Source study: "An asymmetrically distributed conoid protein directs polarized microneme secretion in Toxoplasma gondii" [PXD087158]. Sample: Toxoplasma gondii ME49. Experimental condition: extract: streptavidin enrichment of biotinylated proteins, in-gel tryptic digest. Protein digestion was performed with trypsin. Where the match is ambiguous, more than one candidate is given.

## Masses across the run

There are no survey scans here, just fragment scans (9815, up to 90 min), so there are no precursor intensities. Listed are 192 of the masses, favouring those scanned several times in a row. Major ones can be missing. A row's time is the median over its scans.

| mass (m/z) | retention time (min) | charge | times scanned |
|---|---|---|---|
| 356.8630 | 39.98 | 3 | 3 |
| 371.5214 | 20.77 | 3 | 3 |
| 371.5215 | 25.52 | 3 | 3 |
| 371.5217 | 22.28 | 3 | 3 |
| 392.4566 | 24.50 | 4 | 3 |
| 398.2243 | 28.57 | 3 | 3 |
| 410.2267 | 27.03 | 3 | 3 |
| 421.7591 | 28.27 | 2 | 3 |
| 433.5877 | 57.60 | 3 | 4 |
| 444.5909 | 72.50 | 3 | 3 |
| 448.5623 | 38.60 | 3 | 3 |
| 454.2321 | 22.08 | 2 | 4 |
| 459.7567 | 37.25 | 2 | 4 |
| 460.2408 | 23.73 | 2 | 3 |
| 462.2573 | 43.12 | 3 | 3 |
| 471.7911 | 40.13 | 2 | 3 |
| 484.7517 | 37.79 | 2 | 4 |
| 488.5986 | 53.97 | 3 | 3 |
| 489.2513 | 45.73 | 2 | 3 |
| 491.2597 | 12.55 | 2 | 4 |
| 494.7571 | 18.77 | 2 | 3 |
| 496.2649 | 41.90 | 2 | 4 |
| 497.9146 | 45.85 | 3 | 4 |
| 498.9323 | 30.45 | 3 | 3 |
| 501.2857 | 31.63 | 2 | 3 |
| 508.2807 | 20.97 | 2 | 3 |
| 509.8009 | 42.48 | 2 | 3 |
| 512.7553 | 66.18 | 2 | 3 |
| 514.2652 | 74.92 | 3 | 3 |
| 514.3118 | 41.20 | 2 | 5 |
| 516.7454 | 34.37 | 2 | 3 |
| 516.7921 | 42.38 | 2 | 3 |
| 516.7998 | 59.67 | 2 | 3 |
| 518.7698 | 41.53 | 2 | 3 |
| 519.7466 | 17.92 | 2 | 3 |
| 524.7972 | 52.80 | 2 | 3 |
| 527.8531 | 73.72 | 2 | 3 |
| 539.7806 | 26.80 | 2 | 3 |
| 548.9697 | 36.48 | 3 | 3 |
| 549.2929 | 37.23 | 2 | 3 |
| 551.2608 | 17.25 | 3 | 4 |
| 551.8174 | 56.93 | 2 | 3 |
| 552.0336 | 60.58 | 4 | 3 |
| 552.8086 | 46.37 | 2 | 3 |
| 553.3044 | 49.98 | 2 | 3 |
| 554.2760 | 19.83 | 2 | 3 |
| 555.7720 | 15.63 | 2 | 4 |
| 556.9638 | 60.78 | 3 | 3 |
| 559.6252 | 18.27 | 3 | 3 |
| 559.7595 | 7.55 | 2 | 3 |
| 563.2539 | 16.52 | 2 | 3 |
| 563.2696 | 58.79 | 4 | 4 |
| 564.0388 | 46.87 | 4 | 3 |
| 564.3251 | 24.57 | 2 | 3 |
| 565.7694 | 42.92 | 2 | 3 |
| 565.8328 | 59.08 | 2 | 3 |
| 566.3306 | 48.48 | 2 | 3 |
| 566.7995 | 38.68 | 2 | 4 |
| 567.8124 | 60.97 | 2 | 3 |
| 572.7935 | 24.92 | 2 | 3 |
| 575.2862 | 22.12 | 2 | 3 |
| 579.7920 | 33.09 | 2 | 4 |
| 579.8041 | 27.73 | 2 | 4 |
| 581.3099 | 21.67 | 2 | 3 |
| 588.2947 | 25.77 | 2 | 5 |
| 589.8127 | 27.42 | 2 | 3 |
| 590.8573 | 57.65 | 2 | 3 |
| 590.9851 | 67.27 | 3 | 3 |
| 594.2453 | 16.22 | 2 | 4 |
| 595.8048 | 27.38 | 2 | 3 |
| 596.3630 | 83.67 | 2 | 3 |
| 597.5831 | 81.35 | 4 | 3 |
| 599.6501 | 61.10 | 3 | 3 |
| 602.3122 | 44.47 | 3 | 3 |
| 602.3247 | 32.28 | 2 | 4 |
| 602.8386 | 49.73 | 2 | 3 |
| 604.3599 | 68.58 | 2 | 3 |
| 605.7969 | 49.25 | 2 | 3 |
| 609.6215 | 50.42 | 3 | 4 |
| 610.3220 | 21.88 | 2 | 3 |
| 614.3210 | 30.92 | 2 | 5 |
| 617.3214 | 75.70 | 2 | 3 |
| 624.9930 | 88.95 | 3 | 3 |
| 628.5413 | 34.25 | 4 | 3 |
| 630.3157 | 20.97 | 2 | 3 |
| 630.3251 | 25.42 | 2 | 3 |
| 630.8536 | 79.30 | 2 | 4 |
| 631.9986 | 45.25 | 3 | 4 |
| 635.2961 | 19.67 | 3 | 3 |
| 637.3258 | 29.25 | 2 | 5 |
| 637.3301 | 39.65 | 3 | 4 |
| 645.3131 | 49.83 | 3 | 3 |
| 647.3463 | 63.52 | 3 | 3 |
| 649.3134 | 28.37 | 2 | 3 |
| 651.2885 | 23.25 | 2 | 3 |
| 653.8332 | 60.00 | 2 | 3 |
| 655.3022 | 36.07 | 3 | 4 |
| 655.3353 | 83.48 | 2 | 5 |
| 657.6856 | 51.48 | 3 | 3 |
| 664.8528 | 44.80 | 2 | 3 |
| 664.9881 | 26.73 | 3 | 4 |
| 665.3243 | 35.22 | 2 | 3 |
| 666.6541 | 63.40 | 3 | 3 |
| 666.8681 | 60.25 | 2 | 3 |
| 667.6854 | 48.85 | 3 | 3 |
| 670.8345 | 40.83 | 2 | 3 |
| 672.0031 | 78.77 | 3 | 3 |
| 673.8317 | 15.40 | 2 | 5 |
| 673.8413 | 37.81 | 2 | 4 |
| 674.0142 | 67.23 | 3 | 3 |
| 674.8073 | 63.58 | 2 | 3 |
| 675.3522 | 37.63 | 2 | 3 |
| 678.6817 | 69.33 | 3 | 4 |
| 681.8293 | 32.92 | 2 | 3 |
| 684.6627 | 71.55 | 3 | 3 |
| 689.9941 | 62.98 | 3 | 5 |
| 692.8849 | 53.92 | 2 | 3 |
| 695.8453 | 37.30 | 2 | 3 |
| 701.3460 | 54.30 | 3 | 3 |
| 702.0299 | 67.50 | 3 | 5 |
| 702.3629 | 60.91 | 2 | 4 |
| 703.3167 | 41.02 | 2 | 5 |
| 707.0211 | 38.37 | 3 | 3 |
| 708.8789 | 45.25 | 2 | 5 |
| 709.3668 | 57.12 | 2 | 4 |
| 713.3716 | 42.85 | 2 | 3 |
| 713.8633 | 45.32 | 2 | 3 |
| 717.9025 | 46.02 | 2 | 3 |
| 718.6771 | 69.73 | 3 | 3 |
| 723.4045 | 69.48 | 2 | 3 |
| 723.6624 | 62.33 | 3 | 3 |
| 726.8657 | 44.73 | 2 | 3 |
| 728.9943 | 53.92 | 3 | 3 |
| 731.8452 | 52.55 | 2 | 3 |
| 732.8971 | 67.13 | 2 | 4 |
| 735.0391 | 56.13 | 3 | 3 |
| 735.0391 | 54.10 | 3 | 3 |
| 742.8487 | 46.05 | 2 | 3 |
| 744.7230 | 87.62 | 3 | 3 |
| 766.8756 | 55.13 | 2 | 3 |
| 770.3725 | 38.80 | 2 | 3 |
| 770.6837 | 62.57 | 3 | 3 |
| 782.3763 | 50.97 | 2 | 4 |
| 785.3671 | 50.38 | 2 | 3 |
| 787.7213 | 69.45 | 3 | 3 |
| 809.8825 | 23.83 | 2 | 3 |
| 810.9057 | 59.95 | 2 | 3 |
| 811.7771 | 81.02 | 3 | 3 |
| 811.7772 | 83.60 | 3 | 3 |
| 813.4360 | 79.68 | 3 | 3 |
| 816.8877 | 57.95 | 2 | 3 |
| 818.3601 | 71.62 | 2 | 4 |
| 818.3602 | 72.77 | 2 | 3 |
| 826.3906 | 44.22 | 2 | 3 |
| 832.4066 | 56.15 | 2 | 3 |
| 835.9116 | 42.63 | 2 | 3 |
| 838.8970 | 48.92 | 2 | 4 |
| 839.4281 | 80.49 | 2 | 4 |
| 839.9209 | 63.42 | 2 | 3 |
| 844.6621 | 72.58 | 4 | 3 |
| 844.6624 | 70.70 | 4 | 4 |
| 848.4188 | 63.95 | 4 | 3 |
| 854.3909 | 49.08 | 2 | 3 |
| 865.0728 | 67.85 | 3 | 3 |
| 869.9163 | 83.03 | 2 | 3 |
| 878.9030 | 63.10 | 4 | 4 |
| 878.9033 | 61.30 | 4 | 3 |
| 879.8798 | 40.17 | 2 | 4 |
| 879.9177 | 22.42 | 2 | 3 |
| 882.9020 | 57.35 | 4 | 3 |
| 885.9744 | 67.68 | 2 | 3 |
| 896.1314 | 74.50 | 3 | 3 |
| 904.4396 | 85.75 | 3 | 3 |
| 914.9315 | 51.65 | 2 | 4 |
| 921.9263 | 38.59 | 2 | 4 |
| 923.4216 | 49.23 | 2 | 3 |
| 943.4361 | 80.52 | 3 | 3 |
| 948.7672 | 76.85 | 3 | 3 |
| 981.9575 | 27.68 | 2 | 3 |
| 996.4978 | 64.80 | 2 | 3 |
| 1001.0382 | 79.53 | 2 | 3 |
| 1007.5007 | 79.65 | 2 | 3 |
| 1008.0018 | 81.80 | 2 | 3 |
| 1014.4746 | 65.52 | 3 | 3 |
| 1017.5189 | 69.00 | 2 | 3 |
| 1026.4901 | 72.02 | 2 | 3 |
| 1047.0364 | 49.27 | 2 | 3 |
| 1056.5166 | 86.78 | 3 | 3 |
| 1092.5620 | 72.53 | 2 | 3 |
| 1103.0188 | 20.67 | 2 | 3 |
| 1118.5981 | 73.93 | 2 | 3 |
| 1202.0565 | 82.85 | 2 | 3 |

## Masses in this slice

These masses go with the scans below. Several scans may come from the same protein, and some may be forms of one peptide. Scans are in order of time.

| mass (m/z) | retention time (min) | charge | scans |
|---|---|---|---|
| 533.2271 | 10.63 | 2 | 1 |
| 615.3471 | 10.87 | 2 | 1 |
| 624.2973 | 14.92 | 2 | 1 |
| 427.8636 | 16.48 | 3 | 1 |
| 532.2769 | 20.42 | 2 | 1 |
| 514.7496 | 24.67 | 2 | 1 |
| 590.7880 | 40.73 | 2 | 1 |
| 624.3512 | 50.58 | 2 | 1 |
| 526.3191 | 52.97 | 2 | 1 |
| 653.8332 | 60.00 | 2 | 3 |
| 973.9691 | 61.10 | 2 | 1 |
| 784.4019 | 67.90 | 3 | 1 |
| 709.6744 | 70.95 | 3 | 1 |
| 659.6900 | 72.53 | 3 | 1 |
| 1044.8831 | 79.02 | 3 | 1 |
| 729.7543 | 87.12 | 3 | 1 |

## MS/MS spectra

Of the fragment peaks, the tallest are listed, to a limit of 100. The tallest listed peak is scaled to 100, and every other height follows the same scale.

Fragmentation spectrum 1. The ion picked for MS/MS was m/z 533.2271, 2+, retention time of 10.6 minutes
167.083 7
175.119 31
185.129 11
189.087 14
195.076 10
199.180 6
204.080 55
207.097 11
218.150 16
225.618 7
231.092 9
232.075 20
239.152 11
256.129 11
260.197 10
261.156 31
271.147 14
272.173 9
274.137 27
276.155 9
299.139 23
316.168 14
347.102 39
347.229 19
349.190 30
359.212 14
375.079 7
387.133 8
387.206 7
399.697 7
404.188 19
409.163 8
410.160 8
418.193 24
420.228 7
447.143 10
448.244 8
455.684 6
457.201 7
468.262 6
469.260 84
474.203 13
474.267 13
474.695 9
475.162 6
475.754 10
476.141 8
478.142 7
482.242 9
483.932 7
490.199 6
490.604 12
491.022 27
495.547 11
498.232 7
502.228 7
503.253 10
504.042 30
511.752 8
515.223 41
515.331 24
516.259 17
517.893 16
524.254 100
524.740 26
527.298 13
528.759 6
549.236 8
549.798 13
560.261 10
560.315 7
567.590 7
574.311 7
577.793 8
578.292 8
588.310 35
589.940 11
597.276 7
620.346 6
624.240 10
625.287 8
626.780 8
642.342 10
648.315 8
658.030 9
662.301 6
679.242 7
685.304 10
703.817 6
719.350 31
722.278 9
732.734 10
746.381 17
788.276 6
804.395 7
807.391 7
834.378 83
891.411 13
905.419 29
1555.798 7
Interpretation: C[+57.0215]ADMNNVGGK - very strong
Source protein: Leucyl aminopeptidase LAP (LAP, S8GHV2)
Assignments:
204.08 → a2
232.08 → b2
261.16 → y3
347.10 → b3
474.27 → y5
475.16 → internal DMNN
478.14 → b4
588.31 → y6
719.35 → y7
788.28 → b7-17
834.38 → y8
905.42 → y9

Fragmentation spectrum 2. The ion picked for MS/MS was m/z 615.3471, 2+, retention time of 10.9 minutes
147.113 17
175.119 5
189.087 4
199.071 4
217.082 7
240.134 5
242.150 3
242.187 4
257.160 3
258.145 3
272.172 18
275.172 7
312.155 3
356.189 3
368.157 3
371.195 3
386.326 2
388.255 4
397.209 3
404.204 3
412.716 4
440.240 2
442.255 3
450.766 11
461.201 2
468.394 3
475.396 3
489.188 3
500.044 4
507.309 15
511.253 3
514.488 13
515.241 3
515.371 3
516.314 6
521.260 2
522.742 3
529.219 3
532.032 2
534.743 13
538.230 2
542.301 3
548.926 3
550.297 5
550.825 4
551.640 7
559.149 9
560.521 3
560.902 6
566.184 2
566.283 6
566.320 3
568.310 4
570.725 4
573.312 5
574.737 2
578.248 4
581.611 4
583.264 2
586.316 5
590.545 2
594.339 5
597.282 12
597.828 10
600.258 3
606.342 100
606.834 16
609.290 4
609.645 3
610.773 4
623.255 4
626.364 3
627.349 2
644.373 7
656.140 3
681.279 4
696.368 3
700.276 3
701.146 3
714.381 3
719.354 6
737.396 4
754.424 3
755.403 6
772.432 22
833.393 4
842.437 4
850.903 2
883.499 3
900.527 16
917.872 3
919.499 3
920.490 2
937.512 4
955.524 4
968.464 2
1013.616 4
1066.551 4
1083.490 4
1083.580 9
Interpretation: ESLKQQQLQK - very strong
Source protein: Eukaryotic translation initiation factor 3 subunit H (TGME49_251500, A0A125YRK5)
Assignments:
147.11 → y1
189.09 → a2
199.07 → b2-18
217.08 → b2
242.15 → internal QL
242.19 → internal LK
257.16 → y2-18
258.15 → y2-17
275.17 → y2
312.16 → b3-18
388.26 → y3
412.72 → b7-18^2
442.26 → y7-17^2
450.77 → y7^2
507.31 → y8^2
516.31 → y4
550.83 → y9^2
568.31 → b5-18
586.32 → b5
606.34 → precursor-18^2
606.83 → precursor-17^2
627.35 → y5-17
644.37 → y5
696.37 → b6-18
714.38 → b6
755.40 → y6-17
772.43 → y6
842.44 → b7
883.50 → y7-17
900.53 → y7
937.51 → b8-18
955.52 → b8
1013.62 → y8
1066.55 → b9-17
1083.58 → b9

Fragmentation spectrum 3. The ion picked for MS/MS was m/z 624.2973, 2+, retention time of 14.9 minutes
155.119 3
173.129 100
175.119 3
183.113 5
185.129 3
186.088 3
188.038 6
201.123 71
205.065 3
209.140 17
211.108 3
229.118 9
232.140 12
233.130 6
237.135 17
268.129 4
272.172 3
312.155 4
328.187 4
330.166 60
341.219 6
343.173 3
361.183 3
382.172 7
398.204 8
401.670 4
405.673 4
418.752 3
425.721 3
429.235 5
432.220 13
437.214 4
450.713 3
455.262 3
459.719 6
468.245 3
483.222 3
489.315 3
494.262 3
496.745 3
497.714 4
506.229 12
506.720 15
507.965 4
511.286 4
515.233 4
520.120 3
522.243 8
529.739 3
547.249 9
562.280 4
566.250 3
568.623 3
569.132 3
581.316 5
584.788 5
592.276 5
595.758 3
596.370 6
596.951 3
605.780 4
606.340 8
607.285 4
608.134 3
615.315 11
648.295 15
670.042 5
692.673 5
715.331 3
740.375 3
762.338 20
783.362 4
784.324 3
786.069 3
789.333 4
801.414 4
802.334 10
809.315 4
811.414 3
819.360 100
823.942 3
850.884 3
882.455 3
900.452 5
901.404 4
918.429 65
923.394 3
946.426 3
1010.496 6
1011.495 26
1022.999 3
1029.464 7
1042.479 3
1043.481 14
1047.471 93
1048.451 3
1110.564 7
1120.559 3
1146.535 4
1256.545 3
Interpretation: TVEVGNTDAEGR - very strong
Source protein: Leucyl aminopeptidase LAP (LAP, S8GHV2)
Assignments:
173.13 → a2
175.12 → y1
183.11 → b2-18
201.12 → b2
211.11 → internal VE-18
229.12 → internal VE
232.14 → y2
312.16 → b3-18
328.19 → internal VEV
330.17 → b3
343.17 → y3-18
361.18 → y3
401.67 → y8-17^2
429.24 → b4
432.22 → y4
450.71 → y9-18^2
459.72 → y9^2
468.25 → b5-18
515.23 → y10-18^2
547.25 → y5
648.30 → y6
762.34 → y7
802.33 → y8-17
819.36 → y8
901.40 → y9-17
918.43 → y9
1029.46 → y10-18
1047.47 → y10
1146.54 → y11

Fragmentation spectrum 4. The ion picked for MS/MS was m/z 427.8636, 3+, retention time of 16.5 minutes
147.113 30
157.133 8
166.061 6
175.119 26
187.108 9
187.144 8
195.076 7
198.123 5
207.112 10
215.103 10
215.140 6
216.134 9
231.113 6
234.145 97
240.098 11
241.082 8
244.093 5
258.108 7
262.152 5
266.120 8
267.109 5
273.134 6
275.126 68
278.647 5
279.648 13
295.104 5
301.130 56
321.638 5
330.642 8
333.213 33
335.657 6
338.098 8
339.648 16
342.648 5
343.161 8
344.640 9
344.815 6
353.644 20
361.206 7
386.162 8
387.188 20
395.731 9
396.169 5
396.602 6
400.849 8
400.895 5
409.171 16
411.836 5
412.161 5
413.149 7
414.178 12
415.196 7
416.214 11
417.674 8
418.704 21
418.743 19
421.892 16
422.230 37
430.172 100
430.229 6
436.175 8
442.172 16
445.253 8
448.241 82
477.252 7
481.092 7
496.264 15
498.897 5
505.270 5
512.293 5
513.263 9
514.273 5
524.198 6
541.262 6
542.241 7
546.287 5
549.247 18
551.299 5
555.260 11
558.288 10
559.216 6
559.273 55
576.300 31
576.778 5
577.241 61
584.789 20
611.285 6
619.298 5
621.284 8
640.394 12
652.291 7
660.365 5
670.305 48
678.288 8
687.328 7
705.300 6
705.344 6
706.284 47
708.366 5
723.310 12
Interpretation: YHEFEQDVSK - very strong
Source protein: Eukaryotic translation initiation factor 3 subunit H (TGME49_251500, A0A125YRK5)
Assignments:
147.11 → y1
187.11 → internal VS
215.10 → internal DV
216.13 → y2-18
234.15 → y2
240.10 → internal EQ-18
244.09 → internal QD
258.11 → internal EQ
267.11 → internal HE
273.13 → a2
279.65 → y5-18^2
301.13 → b2
333.21 → y3
343.16 → internal QDV
344.64 → b5-18^2
353.64 → b5^2
396.17 → internal HEF-18
412.16 → b3-18
414.18 → internal HEF
417.67 → b6^2
430.17 → b3
430.23 → y4-18
448.24 → y4
549.25 → a4
558.29 → y5-18
559.27 → y5-17
576.30 → y5
577.24 → b4
678.29 → a5
687.33 → y6-18
705.34 → y6
706.28 → b5

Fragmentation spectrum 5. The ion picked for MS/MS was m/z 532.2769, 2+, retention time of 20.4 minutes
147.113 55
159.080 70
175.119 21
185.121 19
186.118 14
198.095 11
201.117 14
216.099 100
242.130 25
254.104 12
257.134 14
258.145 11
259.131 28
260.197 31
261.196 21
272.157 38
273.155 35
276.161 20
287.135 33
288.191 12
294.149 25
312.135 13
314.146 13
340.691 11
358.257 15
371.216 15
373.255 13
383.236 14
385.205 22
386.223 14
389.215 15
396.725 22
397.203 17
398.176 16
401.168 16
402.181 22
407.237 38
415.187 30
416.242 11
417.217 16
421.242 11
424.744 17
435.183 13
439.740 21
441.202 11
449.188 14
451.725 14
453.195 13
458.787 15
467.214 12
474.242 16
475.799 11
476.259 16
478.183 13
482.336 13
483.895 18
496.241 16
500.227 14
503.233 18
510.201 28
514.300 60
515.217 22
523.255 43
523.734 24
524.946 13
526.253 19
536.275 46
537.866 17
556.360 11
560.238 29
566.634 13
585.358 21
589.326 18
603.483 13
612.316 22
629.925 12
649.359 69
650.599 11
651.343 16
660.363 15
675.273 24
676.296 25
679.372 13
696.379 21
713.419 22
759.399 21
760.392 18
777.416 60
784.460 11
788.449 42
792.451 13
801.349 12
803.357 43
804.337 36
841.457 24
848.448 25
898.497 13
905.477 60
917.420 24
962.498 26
Interpretation: TGGAQIELM[+15.9949]K - very strong
Source protein: Leucyl aminopeptidase LAP (LAP, S8GHV2)
Assignments:
147.11 → y1
159.08 → b2
216.10 → b3
287.14 → b4
294.15 → y2
314.15 → internal GGAQ
389.22 → y6^2
407.24 → y3
415.19 → b5
536.28 → y4
585.36 → y5-64
649.36 → y5
713.42 → y6-64
759.40 → y6-18
760.39 → y6-17
777.42 → y6
784.46 → y7-64
848.45 → y7
898.50 → y9-64
905.48 → y8
962.50 → y9

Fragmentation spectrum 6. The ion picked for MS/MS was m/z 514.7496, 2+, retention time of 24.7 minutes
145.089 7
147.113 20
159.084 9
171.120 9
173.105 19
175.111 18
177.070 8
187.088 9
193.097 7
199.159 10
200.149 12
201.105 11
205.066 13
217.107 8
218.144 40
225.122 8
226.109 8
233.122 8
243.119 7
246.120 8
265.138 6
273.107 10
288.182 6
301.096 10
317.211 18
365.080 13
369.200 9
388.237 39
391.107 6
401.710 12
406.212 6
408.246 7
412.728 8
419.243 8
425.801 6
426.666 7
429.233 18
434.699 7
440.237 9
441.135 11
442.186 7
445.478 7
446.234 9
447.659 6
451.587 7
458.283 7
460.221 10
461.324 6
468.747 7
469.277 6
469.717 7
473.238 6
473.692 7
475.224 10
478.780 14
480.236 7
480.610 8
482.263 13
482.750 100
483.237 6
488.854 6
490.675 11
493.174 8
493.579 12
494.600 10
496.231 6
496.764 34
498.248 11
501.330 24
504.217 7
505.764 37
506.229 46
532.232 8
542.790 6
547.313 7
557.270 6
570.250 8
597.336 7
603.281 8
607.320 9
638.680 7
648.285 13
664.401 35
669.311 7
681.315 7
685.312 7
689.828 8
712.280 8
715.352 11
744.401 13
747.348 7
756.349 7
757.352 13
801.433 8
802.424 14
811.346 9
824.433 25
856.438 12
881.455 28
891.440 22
Interpretation: M[+15.9949]GC[+57.0215]YLAVAK - very strong
Source protein: Leucyl aminopeptidase LAP (LAP, S8GHV2)
Assignments:
147.11 → y1
177.07 → a2
205.07 → b2
301.10 → b3-64
482.75 → precursor-64^2
506.23 → precursor-17^2
648.29 → b6-64
664.40 → y6
712.28 → b6
747.35 → b7-64
811.35 → b7
824.43 → y7
881.46 → y8

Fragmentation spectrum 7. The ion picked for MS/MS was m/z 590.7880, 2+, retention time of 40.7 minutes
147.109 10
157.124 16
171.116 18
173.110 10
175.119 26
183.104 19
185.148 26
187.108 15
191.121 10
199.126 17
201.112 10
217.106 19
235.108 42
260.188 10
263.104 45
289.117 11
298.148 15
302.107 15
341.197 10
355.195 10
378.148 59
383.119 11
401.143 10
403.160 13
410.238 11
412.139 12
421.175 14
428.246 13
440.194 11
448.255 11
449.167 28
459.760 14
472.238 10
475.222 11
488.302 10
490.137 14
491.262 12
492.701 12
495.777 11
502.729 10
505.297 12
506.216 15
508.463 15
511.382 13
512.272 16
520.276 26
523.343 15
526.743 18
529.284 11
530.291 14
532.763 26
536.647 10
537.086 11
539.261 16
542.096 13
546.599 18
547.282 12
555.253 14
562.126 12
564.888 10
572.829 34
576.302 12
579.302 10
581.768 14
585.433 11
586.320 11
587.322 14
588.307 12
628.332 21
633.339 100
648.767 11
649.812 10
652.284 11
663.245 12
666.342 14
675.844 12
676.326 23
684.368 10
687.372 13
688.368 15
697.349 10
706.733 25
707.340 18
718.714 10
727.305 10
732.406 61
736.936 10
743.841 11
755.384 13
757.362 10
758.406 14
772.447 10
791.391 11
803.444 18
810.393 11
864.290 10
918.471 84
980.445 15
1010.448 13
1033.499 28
Interpretation: FDDAVGQGMLK - very strong
Source protein: Leucyl aminopeptidase LAP (LAP, S8GHV2)
Assignments:
235.11 → a2
263.10 → b2
421.18 → a4
448.26 → y4
449.17 → b4
633.34 → y6
732.41 → y7
803.44 → y8
918.47 → y9
1033.50 → y10

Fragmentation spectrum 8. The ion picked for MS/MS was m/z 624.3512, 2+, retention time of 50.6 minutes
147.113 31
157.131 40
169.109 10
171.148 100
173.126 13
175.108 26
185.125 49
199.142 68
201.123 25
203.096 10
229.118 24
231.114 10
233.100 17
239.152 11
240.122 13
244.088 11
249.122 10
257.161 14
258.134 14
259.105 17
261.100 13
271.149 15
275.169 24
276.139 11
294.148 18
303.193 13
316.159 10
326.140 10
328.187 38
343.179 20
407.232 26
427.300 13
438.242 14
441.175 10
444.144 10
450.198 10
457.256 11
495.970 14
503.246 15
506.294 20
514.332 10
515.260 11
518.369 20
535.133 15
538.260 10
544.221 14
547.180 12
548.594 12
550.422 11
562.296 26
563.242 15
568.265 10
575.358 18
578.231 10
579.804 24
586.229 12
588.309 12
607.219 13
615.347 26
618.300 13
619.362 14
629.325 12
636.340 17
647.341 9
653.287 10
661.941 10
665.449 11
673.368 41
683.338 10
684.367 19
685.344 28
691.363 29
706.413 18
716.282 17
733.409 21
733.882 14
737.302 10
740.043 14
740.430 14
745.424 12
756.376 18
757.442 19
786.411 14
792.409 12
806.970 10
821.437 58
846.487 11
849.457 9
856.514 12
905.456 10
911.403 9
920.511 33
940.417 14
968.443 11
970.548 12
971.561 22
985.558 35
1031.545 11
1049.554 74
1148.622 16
Interpretation: VVEVDSLVLM[+15.9949]K - very strong
Source protein: Eukaryotic translation initiation factor 3 subunit H (TGME49_251500, A0A125YRK5)
Assignments:
147.11 → y1
171.15 → a2
199.14 → b2
276.14 → y2-18
294.15 → y2
328.19 → b3
407.23 → y3
506.29 → y4
615.35 → precursor-18^2
706.41 → y6
757.44 → y7-64
821.44 → y7
856.51 → y8-64
920.51 → y8
985.56 → y9-64
1031.55 → y9-18
1049.55 → y9
1148.62 → y10

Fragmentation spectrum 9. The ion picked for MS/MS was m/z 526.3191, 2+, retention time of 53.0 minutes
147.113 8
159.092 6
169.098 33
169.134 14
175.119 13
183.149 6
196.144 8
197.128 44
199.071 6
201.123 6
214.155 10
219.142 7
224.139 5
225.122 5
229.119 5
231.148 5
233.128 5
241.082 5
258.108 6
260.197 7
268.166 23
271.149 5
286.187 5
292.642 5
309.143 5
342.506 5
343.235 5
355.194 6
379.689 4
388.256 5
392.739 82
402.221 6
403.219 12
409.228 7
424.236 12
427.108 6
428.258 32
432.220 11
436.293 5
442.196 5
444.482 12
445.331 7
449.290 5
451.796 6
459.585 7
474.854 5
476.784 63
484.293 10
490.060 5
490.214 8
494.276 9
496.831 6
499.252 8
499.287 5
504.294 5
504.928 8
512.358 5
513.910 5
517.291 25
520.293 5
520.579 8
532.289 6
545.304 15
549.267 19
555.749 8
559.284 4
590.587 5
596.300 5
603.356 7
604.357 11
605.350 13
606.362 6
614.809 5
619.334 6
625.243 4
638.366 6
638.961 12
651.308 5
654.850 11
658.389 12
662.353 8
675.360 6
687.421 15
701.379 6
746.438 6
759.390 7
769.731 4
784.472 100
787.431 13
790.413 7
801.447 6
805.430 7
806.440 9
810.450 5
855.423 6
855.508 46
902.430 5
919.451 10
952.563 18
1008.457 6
Interpretation: VPAPWIQIK - very strong
Source protein: Adapter-related protein (TGME49_244290, S8F423)
Assignments:
147.11 → y1
159.09 → W immonium
169.10 → internal PA
169.13 → a2
197.13 → b2
260.20 → y2
268.17 → b3
388.26 → y3
392.74 → y6^2
428.26 → y7^2
476.78 → y8^2
638.37 → internal PWIQI
687.42 → y5
784.47 → y6
855.51 → y7
952.56 → y8

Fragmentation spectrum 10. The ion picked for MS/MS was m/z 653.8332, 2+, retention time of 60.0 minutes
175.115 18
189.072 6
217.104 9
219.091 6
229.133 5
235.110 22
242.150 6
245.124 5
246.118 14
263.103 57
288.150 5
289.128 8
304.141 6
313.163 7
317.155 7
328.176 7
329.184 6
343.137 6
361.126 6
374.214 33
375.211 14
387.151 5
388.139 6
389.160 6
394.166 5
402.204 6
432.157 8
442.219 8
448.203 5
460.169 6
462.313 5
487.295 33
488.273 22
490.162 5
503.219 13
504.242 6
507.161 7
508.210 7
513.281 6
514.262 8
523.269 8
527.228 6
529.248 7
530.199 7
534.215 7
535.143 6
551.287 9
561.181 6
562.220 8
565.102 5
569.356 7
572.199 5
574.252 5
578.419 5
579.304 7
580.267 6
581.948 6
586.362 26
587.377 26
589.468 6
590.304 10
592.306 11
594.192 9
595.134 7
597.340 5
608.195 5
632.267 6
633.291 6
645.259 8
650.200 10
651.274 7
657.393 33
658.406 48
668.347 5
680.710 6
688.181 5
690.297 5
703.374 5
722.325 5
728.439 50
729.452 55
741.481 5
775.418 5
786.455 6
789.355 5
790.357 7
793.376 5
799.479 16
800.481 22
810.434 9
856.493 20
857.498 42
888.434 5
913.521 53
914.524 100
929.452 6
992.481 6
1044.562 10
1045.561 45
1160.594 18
Interpretation: FDMGGAAAVLGAAR - very strong
Source protein: Leucyl aminopeptidase LAP (LAP, S8GHV2)
Assignments:
229.13 → y2-17
235.11 → a2
242.15 → internal AAV
263.10 → b2
374.21 → y4
487.30 → y5
514.26 → y12-17^2
586.36 → y6
657.39 → y7
728.44 → y8
799.48 → y9
856.49 → y10
913.52 → y11
1044.56 → y12

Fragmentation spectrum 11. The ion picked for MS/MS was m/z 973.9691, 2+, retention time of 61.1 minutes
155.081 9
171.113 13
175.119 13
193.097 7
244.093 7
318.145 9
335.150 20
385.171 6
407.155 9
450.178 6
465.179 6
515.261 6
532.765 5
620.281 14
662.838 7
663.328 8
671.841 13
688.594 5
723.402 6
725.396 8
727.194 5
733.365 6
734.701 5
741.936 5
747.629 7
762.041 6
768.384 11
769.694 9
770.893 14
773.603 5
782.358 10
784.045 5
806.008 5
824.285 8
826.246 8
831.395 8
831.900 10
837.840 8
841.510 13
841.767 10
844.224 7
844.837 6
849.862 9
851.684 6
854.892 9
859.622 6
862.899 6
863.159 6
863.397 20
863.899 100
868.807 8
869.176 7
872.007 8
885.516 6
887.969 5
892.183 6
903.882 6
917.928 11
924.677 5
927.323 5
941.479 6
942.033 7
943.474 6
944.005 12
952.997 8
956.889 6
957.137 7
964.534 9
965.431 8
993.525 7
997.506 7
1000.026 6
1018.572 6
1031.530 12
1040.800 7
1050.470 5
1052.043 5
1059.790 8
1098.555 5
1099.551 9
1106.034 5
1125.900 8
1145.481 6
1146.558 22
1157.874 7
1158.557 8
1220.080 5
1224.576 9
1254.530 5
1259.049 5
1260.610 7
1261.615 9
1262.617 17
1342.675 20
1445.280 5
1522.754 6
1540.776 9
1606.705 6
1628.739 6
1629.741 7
Interpretation: ENYPTPVN[+0.9840]GQLLGIDC[+57.0215]R - very strong
Source protein: Eukaryotic translation initiation factor 3 subunit H (TGME49_251500, A0A125YRK5)
Assignments:
175.12 → y1
244.09 → b2
335.15 → y2
407.16 → b3
450.18 → y3
620.28 → y5
662.84 → y12-18^2
663.33 → y12-17^2
671.84 → y12^2
733.37 → y6
770.89 → y14^2
1031.53 → y9
1146.56 → y10
1342.68 → y12
1522.75 → y14-18
1540.78 → y14

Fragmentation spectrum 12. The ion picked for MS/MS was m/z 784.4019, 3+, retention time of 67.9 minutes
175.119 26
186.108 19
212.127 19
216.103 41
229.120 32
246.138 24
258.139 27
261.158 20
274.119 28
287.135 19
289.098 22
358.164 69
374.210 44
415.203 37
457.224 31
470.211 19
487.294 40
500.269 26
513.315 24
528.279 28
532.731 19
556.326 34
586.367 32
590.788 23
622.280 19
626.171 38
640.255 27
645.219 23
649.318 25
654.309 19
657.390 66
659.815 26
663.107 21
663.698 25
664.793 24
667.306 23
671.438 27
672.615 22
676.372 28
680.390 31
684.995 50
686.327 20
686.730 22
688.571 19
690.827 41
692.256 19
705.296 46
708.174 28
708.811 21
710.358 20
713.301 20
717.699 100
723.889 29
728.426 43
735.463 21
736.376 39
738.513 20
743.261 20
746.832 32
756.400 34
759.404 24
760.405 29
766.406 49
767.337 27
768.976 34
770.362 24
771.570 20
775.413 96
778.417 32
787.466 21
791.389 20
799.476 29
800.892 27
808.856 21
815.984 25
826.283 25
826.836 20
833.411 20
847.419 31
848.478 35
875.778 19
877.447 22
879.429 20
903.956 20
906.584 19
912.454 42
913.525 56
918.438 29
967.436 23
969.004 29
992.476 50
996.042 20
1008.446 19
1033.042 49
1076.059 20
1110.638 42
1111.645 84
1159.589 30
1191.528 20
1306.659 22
Against scan 10, the neutral mass is about 1044.53 Da heavier. Shared peaks include scan 10's y4, y5, y6, y9 and y11.
Interpretation: TGGAQIELM[+15.9949]KFDMGGAAAVLGAAR - very strong
Source protein: Leucyl aminopeptidase LAP (LAP, S8GHV2)
Assignments:
175.12 → y1
287.14 → b4
374.21 → y4
487.29 → y5
528.28 → b6
586.37 → y6
654.31 → b12^2
791.39 → y16^2
799.48 → y9
903.96 → y18-17^2
912.45 → y18^2
913.53 → y11
969.00 → y19^2
1033.04 → y20^2
1159.59 → y13
1306.66 → y14

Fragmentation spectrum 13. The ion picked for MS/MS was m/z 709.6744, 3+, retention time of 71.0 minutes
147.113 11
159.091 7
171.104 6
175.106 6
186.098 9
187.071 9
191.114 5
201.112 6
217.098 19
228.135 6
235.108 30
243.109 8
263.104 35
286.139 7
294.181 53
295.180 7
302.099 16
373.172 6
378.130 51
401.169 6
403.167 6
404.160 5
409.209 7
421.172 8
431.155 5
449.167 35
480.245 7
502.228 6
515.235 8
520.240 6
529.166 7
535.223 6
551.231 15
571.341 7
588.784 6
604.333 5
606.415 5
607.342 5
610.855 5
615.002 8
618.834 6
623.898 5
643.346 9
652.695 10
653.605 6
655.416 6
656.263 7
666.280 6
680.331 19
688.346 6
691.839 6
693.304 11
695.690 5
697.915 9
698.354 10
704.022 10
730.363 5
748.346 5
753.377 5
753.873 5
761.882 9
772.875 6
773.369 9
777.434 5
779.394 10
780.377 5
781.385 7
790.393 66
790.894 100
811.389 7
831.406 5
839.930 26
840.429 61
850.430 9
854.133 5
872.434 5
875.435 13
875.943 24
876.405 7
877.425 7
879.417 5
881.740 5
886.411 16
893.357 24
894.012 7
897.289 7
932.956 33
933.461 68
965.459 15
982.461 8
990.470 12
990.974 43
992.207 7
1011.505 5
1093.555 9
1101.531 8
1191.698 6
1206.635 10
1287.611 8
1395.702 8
Interpretation: FDDAVGQGMLKDAVEAADFK - very strong
Source protein: Leucyl aminopeptidase LAP (LAP, S8GHV2)
Assignments:
147.11 → y1
228.14 → internal AVG
235.11 → a2
243.11 → internal GQG
263.10 → b2
286.14 → internal DAV
294.18 → y2
302.10 → internal DDA
378.13 → b3
401.17 → internal DDAV
409.21 → y3
421.17 → a4
431.16 → b4-18
449.17 → b4
480.25 → y4
680.33 → y6
753.38 → y14-17^2
753.87 → y14-17^2 13C
761.88 → y14^2
779.39 → y7
781.39 → y15-18^2
790.39 → y15^2
790.89 → y15^2 13C
831.41 → y16-17^2
839.93 → y16^2
850.43 → y8
932.96 → y18^2
933.46 → y18^2 13C
965.46 → y9
990.47 → y19^2
1093.56 → y10
1206.64 → y11

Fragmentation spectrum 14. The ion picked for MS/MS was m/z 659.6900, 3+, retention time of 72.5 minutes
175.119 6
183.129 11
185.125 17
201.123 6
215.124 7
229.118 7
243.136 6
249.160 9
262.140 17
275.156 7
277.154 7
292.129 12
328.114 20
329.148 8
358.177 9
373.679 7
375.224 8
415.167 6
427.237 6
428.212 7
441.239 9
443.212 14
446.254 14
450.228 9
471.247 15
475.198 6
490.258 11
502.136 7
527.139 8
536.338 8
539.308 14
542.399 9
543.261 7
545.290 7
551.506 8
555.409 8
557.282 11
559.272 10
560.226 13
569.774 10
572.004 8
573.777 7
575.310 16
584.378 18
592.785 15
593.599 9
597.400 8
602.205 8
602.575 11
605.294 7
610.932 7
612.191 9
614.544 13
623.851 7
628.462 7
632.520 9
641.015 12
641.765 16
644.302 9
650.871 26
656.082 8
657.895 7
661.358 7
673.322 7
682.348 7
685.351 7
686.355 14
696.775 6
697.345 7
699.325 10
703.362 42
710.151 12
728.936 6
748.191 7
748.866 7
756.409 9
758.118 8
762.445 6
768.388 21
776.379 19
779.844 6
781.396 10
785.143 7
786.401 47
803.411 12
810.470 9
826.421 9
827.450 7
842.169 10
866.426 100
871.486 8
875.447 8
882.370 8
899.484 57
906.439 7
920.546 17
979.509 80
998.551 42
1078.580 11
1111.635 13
Interpretation: NKDIIDSLVLYQEAIDK - very strong
Source protein: Eukaryotic translation initiation factor 3 subunit H (TGME49_251500, A0A125YRK5)
Assignments:
201.12 → internal SL
215.12 → y4-17^2
229.12 → internal DI
249.16 → internal LY-28
262.14 → y2
277.15 → internal LY
292.13 → internal YQ
329.15 → internal QEA
375.22 → y3
441.24 → b8-18^2
490.26 → y8^2
685.35 → y6-18
703.36 → y6
768.39 → b7-18
786.40 → b7
866.43 → y7
871.49 → a8
899.48 → b8
979.51 → y8
998.55 → b9
1078.58 → y9
1111.64 → b10

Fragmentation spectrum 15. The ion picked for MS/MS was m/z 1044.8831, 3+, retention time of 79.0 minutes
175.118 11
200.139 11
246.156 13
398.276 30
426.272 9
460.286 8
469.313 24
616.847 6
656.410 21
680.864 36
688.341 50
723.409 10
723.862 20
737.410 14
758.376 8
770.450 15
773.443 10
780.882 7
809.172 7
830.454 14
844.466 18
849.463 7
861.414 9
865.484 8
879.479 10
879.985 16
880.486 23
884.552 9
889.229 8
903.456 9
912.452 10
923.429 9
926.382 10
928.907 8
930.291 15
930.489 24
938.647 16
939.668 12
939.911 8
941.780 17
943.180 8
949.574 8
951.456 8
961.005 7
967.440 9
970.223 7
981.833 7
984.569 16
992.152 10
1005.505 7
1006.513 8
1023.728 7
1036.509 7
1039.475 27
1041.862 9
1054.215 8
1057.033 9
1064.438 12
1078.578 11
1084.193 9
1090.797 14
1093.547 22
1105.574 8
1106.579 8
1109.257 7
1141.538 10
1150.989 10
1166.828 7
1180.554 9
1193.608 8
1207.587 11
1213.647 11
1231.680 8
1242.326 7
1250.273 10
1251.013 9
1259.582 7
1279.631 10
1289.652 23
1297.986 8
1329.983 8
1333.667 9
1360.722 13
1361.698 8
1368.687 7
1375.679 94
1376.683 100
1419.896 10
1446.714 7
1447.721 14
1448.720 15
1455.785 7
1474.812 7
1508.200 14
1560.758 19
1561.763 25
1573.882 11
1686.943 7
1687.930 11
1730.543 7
Interpretation: AKVVAPGVYFAQELVNAPANYC[+57.0215]NPVTLAR - very strong
Source protein: Leucyl aminopeptidase LAP (LAP, S8GHV2)
Assignments:
175.12 → y1
200.14 → b2
246.16 → y2
398.28 → b4
460.29 → y4
469.31 → b5
656.41 → y6
680.86 → b13^2
688.34 → y12^2
723.86 → y13^2
737.41 → b14^2
770.45 → y7
780.88 → y14^2
879.48 → b17^2
879.99 → b17^2 13C
880.49 → b17^2 13C2
930.49 → y8
1006.51 → y18-18^2
1093.55 → y9
1207.59 → y10
1231.68 → b12
1360.72 → b13
1375.68 → y12
1376.68 → y12 13C
1446.71 → y13
1455.79 → b14-18
1560.76 → y14
1561.76 → y14 13C

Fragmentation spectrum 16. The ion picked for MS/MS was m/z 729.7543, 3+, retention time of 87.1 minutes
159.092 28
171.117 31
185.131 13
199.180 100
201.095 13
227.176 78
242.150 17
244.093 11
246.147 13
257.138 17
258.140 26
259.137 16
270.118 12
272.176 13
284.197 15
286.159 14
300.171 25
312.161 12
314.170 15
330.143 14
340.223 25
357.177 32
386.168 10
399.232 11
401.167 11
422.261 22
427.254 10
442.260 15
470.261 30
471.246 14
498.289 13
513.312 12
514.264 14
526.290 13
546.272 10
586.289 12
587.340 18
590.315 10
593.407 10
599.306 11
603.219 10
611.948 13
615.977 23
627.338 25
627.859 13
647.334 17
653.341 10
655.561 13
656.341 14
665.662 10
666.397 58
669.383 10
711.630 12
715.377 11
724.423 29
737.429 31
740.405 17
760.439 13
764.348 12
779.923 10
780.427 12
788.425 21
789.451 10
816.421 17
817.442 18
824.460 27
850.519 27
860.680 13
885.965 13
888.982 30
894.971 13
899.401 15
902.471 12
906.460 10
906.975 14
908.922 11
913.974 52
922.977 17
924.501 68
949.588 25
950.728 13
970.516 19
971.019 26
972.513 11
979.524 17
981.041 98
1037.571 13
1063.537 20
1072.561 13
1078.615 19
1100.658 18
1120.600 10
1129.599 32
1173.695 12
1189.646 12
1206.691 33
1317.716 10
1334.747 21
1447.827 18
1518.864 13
Interpretation: ILLAEEAIQQEVIAPFFKK - very strong
Source protein: Splicing factor U2AF protein (TGME49_308920, A0A125YHH5)
Assignments:
199.18 → a2
227.18 → b2
284.20 → internal VIA
314.17 → internal LAE
357.18 → internal QEV
386.17 → internal QQE
401.17 → internal AEEA
427.25 → internal LLAE
470.26 → internal QEVI
666.40 → y5
669.38 → b6
724.42 → y12^2
737.43 → y6
824.46 → y14^2
850.52 → y7
888.98 → y15^2
924.50 → y16^2
949.59 → y8
981.04 → y17^2
1037.57 → y18^2
1189.65 → y10-17
1206.69 → y10
1317.72 → y11-17
1334.75 → y11
1447.83 → y12
1518.86 → y13

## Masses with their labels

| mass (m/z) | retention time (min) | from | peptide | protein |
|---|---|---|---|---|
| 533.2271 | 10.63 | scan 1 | C[+57.0215]ADMNNVGGK | LAP |
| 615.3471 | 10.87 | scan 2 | ESLKQQQLQK | Eukaryotic translation initiation factor 3 subunit H (A0A125YRK5) |
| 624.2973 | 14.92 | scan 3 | TVEVGNTDAEGR | LAP |
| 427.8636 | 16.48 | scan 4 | YHEFEQDVSK | Eukaryotic translation initiation factor 3 subunit H (A0A125YRK5) |
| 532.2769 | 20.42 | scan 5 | TGGAQIELM[+15.9949]K | LAP |
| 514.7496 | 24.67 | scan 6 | M[+15.9949]GC[+57.0215]YLAVAK | LAP |
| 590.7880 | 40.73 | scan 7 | FDDAVGQGMLK | LAP |
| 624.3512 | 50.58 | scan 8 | VVEVDSLVLM[+15.9949]K | Eukaryotic translation initiation factor 3 subunit H (A0A125YRK5) |
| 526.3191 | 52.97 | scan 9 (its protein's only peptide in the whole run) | VPAPWIQIK | Adapter-related protein (S8F423) (rests on one peptide) |
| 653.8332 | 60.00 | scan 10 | FDMGGAAAVLGAAR | LAP |
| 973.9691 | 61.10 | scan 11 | ENYPTPVN[+0.9840]GQLLGIDC[+57.0215]R | Eukaryotic translation initiation factor 3 subunit H (A0A125YRK5) |
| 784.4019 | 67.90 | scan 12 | TGGAQIELM[+15.9949]KFDMGGAAAVLGAAR | LAP |
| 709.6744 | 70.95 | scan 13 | FDDAVGQGMLKDAVEAADFK | LAP |
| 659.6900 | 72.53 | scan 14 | NKDIIDSLVLYQEAIDK | Eukaryotic translation initiation factor 3 subunit H (A0A125YRK5) |
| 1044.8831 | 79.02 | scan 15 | AKVVAPGVYFAQELVNAPANYC[+57.0215]NPVTLAR | LAP |
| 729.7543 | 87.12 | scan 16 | ILLAEEAIQQEVIAPFFKK | Splicing factor U2AF protein (A0A125YHH5) |

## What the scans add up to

- Scans 1, 3, 5, 6, 7, 10, 12, 13 and 15: 9 peptides of Leucyl aminopeptidase LAP (LAP, S8GHV2). These scans cover residues 298-317, 456-484, 510-518, 558-581, 622-633 and 712-721 of its 781 residues.
- Scans 2, 4, 8, 11 and 14: 5 peptides of Eukaryotic translation initiation factor 3 subunit H (TGME49_251500, A0A125YRK5). These scans cover residues 253-263, 270-286, 360-376, 407-416 and 496-505 of its 600 residues.